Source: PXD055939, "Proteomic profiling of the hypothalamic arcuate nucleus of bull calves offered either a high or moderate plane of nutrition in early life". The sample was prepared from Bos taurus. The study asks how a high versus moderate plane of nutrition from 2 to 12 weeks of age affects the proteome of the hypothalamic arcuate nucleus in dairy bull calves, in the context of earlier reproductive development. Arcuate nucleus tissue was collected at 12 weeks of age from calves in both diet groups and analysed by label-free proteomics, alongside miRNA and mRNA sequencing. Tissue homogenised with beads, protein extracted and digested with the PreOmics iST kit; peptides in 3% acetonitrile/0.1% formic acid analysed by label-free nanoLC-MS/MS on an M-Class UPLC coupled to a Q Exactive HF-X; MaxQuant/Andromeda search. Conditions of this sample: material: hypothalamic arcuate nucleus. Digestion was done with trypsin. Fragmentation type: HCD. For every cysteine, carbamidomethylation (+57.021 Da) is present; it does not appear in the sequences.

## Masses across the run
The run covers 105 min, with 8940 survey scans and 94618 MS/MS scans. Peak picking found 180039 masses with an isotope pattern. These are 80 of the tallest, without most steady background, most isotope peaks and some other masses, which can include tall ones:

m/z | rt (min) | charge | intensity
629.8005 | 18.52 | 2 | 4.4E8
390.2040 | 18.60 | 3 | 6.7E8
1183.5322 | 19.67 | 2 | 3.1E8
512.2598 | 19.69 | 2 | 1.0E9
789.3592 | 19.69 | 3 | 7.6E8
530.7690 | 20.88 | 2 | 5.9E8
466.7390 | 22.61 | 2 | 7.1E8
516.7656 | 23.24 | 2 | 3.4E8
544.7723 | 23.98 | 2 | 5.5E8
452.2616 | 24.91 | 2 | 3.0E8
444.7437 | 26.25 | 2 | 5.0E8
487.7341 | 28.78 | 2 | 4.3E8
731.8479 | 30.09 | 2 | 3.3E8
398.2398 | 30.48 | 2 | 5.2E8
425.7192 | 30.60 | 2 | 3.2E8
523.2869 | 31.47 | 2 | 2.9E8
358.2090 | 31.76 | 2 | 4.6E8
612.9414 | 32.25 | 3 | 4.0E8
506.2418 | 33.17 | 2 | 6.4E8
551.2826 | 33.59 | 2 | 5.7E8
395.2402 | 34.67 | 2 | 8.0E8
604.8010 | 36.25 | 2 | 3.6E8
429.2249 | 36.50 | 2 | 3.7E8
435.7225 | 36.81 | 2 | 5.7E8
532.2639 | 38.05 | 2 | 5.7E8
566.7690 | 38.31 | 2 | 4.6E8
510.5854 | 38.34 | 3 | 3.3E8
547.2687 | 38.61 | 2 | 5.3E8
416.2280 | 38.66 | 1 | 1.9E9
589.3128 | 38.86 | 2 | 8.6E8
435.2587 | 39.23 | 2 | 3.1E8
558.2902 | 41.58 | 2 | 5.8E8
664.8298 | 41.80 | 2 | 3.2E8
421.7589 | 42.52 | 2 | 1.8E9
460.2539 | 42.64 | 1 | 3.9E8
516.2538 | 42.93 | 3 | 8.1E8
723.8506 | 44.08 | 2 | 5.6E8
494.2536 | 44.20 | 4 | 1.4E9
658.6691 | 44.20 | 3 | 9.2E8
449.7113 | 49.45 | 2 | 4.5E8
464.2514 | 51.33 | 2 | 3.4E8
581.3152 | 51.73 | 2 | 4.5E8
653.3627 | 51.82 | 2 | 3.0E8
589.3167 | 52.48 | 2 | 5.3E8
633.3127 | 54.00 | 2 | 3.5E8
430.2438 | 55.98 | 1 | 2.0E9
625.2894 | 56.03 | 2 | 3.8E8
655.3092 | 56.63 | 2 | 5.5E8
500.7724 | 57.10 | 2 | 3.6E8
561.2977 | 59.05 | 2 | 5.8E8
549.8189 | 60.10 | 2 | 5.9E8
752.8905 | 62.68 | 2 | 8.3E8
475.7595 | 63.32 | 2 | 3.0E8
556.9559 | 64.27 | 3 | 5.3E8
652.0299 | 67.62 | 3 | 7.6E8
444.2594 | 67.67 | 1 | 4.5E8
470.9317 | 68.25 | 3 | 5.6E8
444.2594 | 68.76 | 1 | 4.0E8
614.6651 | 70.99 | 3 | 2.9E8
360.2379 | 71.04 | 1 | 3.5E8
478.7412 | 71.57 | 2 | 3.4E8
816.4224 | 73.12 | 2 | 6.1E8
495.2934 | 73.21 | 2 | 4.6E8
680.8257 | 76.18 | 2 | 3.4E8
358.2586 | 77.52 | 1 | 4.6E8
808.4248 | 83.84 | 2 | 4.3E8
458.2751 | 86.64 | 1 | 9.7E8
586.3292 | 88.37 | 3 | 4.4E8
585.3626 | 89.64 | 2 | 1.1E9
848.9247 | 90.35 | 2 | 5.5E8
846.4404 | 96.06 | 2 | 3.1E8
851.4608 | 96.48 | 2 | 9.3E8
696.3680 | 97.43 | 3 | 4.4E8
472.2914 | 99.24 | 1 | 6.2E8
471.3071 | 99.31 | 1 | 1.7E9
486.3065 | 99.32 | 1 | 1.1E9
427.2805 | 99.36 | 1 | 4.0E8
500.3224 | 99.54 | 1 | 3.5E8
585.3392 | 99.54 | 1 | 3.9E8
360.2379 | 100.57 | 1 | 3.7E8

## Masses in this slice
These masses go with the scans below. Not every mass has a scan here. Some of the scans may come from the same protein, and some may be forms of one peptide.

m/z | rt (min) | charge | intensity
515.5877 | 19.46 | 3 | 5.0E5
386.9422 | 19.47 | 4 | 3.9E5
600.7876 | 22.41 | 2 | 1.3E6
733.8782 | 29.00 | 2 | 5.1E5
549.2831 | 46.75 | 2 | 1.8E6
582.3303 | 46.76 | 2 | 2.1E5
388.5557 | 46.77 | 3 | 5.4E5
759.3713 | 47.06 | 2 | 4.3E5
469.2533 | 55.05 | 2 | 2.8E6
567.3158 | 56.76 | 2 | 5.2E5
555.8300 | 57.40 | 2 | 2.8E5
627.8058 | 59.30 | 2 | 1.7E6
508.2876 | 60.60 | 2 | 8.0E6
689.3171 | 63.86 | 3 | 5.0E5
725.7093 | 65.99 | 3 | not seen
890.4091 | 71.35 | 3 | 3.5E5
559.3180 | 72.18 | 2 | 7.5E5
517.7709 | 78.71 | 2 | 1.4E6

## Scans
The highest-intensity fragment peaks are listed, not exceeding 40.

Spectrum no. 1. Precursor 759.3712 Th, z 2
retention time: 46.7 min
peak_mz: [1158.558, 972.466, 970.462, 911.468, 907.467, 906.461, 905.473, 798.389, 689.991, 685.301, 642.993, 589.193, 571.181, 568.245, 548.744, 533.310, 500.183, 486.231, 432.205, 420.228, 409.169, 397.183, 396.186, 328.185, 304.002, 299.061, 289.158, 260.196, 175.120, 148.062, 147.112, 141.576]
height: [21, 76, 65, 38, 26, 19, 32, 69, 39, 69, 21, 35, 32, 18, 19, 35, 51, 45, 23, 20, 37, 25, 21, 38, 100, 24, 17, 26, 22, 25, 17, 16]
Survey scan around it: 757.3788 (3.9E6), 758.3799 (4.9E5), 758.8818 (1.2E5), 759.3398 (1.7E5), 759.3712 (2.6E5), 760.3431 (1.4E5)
Best match: none found

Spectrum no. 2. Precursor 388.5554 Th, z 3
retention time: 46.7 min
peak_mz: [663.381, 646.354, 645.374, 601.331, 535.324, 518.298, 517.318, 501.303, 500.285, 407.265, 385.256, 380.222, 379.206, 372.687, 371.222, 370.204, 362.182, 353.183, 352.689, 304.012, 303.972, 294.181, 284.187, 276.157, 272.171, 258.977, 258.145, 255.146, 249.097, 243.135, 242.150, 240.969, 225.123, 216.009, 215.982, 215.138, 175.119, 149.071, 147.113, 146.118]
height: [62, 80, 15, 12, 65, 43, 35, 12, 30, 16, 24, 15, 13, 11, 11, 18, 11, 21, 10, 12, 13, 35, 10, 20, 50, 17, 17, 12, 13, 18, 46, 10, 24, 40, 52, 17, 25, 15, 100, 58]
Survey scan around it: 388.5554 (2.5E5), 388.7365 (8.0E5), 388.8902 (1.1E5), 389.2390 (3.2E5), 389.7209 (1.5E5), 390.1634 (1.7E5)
Best match: QHLLATDIPR 99%
Annotation: 175.119 [y1], 249.097 [b2-NH3], 255.146 [y2-NH3], 272.171 [y2], 362.182 [b3-NH3], 379.206 [b3], 385.256 [y3], 500.285 [y4], 518.298 [y9 2+], 601.331 [y5]

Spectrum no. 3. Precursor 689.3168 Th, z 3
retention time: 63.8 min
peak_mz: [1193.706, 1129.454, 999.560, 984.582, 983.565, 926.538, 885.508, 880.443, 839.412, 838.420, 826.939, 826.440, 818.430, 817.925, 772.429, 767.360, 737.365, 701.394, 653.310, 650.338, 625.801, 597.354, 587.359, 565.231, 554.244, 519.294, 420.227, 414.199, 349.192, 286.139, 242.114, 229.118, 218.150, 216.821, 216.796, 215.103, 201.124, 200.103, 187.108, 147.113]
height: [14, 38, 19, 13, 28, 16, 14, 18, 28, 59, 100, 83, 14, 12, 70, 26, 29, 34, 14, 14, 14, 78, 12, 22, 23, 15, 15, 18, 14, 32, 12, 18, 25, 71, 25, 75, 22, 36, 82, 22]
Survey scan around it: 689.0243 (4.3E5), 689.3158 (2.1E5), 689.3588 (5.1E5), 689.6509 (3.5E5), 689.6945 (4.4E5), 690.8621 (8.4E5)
Best match: VENQHDYQDVTSMVAMAK 99%
Annotation: 147.113 [y1], 201.124 [a2], 218.150 [y2], 229.118 [b2], 349.192 [y3], 420.227 [y4], 519.294 [y5], 565.231 [b9 2+], 650.338 [y6], 737.365 [y7], 838.420 [y8], 1129.454 [b9]
Probably mixed in: DVAQPPETEVNLANNAALAK, charge 3, m/z 689.02; its peaks: 215.103 [b2], 286.139 [b3], 414.199 [b4], 701.394 [y7], 772.429 [y8], 999.560 [y10]

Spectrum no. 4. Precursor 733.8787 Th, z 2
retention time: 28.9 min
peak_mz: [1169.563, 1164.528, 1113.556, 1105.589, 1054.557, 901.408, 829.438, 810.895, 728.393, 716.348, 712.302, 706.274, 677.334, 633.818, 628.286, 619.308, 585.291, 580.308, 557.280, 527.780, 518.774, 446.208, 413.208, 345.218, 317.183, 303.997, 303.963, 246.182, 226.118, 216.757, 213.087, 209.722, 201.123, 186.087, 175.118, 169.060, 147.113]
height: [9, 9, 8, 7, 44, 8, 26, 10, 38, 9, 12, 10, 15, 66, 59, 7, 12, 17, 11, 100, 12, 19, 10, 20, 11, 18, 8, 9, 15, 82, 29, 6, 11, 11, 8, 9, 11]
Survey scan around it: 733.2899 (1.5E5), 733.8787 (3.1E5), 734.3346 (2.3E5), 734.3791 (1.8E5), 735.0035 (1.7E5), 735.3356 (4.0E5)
Best match: LSPDPQTPSQAPTK 99%
Annotation: 147.113 [y1], 201.123 [b2], 213.087 [PD internal], 226.118 [PQ internal], 345.218 [y3], 413.208 [b4], 518.774 [y10-H2O 2+], 527.780 [y10 2+], 585.291 [y11 2+], 633.818 [y12 2+], 677.334 [y13 2+], 728.393 [y7], 829.438 [y8], 1054.557 [y10], 1169.563 [y11]

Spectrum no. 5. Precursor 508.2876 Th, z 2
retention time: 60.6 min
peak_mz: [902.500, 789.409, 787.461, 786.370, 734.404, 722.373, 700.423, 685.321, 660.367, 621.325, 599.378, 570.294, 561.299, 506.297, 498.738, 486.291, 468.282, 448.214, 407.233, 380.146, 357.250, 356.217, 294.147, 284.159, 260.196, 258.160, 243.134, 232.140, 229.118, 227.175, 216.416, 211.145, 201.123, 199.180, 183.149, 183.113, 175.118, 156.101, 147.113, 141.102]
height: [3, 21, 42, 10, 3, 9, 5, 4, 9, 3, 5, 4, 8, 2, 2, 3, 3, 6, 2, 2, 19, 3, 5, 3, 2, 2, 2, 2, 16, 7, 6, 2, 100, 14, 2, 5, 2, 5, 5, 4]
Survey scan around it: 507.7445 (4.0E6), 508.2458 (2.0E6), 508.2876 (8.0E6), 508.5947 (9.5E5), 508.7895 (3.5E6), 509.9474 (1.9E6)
Best match: DISTLEPLK 50% or DLSTIEPLK 50%
Mass alone cannot separate the I and L versions.
Annotation, taking the likeliest candidate: 147.113 [y1], 183.149 [PL-CO internal], 201.123 [a2], 211.145 [PL internal], 229.118 [b2], 243.134 [LE internal], 260.196 [y2], 357.250 [y3], 468.282 [y4-H2O], 486.291 [y4], 599.378 [y5], 700.423 [y6], 787.461 [y7]

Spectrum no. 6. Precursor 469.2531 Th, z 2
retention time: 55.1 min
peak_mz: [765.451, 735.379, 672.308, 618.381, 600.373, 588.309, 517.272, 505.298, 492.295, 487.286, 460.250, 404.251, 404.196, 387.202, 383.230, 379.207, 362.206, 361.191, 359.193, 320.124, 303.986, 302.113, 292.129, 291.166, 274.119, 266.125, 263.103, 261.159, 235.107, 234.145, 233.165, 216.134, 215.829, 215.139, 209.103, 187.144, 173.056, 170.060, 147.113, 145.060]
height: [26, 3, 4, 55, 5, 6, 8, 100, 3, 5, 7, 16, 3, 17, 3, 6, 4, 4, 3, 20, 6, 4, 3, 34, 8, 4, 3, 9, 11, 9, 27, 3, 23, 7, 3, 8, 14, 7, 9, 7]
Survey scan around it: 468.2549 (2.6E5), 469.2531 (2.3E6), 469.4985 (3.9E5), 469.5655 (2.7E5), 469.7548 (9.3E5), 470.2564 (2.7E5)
Best match: GDFITIGSK 99%
Annotation: 145.060 [a2], 147.113 [y1], 173.056 [b2], 187.144 [IT-CO internal], 215.139 [IT internal], 216.134 [y2-H2O], 233.165 [FI-CO internal], 234.145 [y2], 235.107 [DF-CO internal], 261.159 [FI internal], 263.103 [DF internal], 291.166 [y3], 292.129 [a3], 302.113 [b3-H2O], 320.124 [b3], 359.193 [TIGS internal], 362.206 [FIT internal], 383.230 [y7 2+], 404.251 [y4], 460.250 [p-H2O 2+], 487.286 [y5-H2O], 505.298 [y5], 600.373 [y6-H2O], 618.381 [y6], 765.451 [y7]

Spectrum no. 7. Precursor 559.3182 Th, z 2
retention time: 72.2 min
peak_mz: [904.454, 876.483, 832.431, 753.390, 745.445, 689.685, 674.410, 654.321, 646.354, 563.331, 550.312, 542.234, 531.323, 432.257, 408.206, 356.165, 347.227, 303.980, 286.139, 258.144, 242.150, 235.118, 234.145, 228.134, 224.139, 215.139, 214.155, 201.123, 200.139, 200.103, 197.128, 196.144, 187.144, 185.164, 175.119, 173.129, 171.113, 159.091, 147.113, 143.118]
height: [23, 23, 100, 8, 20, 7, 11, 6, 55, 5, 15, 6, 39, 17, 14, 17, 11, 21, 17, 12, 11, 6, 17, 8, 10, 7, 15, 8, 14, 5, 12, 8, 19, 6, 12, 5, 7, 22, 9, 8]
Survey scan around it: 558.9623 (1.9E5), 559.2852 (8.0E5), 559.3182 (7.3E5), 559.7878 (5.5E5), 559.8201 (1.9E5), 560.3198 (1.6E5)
Best match: QLMADLVISK 99%
Annotation: 147.113 [y1], 214.155 [a2], 224.139 [b2-H2O], 234.145 [y2], 242.150 [b2], 347.227 [y3], 356.165 [b3-NH3], 542.234 [b5-NH3], 550.312 [p-H2O 2+], 654.321 [b6-H2O], 674.410 [y6], 745.445 [y7], 753.390 [b7-H2O], 876.483 [y8]

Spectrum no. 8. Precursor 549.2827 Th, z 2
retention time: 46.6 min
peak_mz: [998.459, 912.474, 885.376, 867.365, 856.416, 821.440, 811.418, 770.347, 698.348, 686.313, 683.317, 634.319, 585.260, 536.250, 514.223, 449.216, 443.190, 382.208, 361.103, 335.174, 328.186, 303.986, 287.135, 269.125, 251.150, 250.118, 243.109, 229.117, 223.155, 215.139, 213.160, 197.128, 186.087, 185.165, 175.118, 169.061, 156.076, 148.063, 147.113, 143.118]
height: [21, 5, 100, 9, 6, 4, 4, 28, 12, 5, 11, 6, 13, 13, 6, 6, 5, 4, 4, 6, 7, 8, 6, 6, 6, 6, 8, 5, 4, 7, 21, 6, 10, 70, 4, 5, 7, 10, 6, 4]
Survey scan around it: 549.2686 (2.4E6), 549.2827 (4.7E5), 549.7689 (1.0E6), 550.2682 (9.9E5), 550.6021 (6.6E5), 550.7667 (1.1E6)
Best match: GQTLLAAAESH 99%
Annotation: 156.076 [y1], 169.061 [b2-NH3], 186.087 [b2], 243.109 [y2], 269.125 [b3-H2O], 287.135 [b3], 382.208 [b4-H2O], 443.190 [y4], 514.223 [y5], 585.260 [y6], 698.348 [y7], 811.418 [y8], 912.474 [y9]
Probably mixed in: VLDSFSNGMK, charge 2, m/z 549.27; its peaks: 147.113 [y1], 213.160 [b2], 328.186 [b3], 335.174 [y3], 449.216 [y4], 536.250 [y5], 683.317 [y6], 770.347 [y7], 885.376 [y8], 998.459 [y9]

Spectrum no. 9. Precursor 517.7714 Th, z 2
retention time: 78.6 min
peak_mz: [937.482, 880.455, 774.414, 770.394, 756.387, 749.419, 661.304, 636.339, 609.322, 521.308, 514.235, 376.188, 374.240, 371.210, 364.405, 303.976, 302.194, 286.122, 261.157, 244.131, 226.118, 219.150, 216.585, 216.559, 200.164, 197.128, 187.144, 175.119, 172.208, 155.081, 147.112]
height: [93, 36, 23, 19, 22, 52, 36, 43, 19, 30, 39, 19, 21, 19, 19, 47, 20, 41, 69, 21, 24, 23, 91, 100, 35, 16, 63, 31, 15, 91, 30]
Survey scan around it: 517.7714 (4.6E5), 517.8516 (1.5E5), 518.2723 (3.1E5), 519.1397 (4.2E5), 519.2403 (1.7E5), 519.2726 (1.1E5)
Best match: PGMLDFINK 99%
Annotation: 147.112 [y1], 155.081 [b2], 244.131 [y2-NH3], 261.157 [y2], 286.122 [b3], 374.240 [y3], 376.188 [LDF internal], 514.235 [b5], 521.308 [y4], 636.339 [y5], 661.304 [b6], 749.419 [y6], 756.387 [b7-H2O], 880.455 [y7], 937.482 [y8]

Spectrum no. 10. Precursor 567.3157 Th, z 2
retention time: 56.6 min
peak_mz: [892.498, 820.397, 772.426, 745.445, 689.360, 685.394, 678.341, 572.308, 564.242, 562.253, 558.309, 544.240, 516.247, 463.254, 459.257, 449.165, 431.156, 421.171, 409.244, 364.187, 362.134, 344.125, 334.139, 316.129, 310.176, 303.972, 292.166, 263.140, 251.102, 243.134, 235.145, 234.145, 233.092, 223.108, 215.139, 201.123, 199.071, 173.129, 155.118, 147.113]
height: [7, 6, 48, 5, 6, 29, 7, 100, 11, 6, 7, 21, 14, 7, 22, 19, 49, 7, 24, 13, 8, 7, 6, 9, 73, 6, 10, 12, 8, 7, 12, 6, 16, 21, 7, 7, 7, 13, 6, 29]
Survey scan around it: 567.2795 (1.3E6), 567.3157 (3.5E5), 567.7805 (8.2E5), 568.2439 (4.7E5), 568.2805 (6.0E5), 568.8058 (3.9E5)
Against scan 7, the neutral mass is about 15.99 Da heavier. The peaks in common include scan 7's y1, y2 and y7. Shifted by that mass: scan 7's y8 to 892.498.
Best match: QLM[Oxidation]ADLVISK 90%
Annotation: 147.113 [y1], 234.145 [y2], 558.309 [p-H2O 2+], 745.445 [y7], 892.498 [y8]

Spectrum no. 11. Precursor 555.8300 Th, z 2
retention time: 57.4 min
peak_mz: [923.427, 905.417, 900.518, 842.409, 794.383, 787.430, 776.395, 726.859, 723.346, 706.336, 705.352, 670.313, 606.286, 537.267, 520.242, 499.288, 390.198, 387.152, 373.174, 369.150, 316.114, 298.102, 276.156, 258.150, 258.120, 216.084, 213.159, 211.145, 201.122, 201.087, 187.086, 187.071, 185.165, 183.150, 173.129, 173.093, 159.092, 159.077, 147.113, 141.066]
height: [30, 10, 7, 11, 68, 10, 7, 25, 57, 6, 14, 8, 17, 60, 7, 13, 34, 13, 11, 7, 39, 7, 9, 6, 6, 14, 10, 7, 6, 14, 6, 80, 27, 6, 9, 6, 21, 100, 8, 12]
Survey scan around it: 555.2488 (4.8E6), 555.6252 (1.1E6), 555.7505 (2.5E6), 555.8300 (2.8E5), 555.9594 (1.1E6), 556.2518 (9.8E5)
Best match: LPLLQEAQAK 90%
Annotation: 147.113 [y1], 183.150 [a2], 201.122 [y2-NH3], 211.145 [b2], 499.288 [y9 2+], 787.430 [y7], 900.518 [y8]

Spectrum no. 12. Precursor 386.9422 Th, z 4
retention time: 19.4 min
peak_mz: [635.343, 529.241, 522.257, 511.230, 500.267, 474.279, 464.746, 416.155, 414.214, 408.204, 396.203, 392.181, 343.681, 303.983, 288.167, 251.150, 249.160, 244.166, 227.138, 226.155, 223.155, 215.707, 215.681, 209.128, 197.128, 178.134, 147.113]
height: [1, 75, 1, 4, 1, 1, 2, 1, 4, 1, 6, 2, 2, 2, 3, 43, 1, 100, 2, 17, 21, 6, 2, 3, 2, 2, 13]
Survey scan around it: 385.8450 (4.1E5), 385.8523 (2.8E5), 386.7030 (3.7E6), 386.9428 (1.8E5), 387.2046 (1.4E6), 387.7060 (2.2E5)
Best match: ELNHM[Oxidation]LTDTGNRK 90%
Annotation: 147.113 [y1], 288.167 [y5 2+], 396.203 [y7 2+], 474.279 [y4]

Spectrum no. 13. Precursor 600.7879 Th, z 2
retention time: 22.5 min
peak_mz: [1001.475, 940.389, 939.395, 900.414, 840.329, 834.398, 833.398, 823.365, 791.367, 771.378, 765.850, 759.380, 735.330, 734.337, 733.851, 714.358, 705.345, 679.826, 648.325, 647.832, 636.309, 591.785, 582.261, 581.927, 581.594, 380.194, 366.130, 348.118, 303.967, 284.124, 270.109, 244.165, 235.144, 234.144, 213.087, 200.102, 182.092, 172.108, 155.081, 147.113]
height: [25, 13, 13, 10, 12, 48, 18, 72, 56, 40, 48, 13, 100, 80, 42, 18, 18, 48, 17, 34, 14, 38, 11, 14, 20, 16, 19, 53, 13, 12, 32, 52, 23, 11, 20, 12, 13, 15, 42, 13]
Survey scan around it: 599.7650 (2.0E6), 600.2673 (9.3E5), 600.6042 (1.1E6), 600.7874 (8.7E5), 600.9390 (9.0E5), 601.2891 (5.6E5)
Best match: QATEGPCNVPK 99%
Annotation: 147.113 [y1], 172.108 [a2], 182.092 [b2-H2O], 200.102 [b2], 244.165 [y2], 284.124 [b3-NH3], 591.785 [p-H2O 2+], 714.358 [y6], 771.378 [y7], 840.329 [b8-H2O], 900.414 [y8], 939.395 [b9-H2O], 940.389 [b9-NH3], 1001.475 [y9]

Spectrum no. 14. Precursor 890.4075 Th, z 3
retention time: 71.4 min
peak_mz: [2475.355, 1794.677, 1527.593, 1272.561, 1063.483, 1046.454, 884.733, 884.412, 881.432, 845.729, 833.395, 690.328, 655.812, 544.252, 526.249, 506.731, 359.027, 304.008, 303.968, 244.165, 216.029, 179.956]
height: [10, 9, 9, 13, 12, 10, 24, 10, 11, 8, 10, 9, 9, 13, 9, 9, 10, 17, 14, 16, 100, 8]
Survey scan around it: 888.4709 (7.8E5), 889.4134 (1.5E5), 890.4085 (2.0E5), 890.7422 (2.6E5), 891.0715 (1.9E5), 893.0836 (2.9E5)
Best match: ASFHTPFSHLGQSPEGCSSYTFPK 90%
Annotation: 244.165 [y2], 506.731 [b9 2+], 526.249 [b5-H2O], 544.252 [b5], 655.812 [b12 2+], 690.328 [b13-H2O 2+], 884.412 [p-H2O 3+], 884.733 [p-NH3 3+], 1046.454 [y9], 1063.483 [y19 2+], 1272.561 [y11]

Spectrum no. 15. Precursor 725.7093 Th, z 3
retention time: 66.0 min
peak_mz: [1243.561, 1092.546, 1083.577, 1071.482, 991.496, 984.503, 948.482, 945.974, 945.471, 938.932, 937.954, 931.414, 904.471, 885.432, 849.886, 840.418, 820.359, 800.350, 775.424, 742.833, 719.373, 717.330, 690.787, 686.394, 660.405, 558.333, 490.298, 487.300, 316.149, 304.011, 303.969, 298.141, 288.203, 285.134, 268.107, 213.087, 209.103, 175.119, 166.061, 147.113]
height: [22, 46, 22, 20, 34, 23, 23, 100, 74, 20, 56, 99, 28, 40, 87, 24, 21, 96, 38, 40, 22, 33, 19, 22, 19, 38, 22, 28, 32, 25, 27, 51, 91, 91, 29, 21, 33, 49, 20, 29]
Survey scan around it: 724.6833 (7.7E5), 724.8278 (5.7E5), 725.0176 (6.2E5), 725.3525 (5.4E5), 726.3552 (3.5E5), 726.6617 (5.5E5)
Best match: KQPESDSLVVTSEDGITTIR 99%
Annotation: 175.119 [y1], 288.203 [y2], 298.141 [DSL-H2O internal], 316.149 [DSL internal], 490.298 [y4], 660.405 [y6], 775.424 [y7], 885.432 [b8], 904.471 [y8], 984.503 [b9], 991.496 [y9], 1083.577 [b10], 1092.546 [y10]

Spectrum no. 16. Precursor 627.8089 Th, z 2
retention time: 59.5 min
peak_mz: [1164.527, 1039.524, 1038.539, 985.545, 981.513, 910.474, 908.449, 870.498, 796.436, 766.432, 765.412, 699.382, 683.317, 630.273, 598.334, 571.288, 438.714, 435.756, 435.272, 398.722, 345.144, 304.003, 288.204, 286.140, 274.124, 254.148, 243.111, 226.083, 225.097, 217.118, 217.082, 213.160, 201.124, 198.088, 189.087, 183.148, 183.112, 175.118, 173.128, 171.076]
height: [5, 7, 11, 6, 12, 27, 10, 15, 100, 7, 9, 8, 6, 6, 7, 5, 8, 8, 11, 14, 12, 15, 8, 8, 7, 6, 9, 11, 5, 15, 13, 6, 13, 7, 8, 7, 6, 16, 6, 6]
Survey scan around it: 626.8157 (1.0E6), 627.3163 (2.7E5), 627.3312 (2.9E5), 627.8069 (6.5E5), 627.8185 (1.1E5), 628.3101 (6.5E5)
Best match: TDQNPTYFLR 99%
Annotation: 175.118 [y1], 189.087 [a2], 217.082 [b2], 243.111 [QN internal], 288.204 [y2], 345.144 [b3], 398.722 [y6 2+], 435.272 [y3], 598.334 [y4], 699.382 [y5], 796.436 [y6], 910.474 [y7], 1038.539 [y8]

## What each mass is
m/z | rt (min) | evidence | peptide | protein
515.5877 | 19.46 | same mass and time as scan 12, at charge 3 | ELNHM[Oxidation]LTDTGNRK | S100A16
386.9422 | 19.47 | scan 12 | ELNHM[Oxidation]LTDTGNRK | S100A16
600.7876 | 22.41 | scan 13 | QATEGPCNVPK | ECI2
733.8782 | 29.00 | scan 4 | LSPDPQTPSQAPTK | MAST1
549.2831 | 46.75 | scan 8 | GQTLLAAAESH | LRG1
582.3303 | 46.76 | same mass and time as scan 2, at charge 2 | QHLLATDIPR | RAB33B
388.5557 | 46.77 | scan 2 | QHLLATDIPR | RAB33B
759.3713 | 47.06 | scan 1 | not assigned | -
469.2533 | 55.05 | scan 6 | GDFITIGSK | AGK
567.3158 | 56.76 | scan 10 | QLM[Oxidation]ADLVISK | SYN3
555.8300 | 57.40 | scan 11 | LPLLQEAQAK | NT5DC3
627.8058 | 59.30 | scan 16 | TDQNPTYFLR | NT5DC3
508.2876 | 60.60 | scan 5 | DISTLEPLK (I or L uncertain) | ANP32B (or a close relative)
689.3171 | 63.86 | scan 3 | VENQHDYQDVTSMVAMAK | SYN3
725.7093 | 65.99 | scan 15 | KQPESDSLVVTSEDGITTIR | ECI2
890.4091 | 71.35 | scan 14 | ASFHTPFSHLGQSPEGCSSYTFPK | ECI2
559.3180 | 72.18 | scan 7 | QLMADLVISK | SYN3
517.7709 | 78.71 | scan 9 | PGMLDFINK | ECI2

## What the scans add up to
- Scans 3, 7 and 10: 2 peptides of Synapsin III (SYN3, A0A3Q1M8V8). These scans cover residues 320-337 and 442-451 of its 638 residues.
- Scans 9, 13, 14 and 15: 4 peptides of Enoyl-CoA delta isomerase 2 (ECI2, F1MWY9). These scans cover residues 70-89, 134-153 and 265-288 of its 393 residues.
- Scans 11 and 16: 2 peptides of 5'-nucleotidase domain containing 3 (NT5DC3, F1MYW0). These scans cover residues 479-488 and 536-545 of its 545 residues.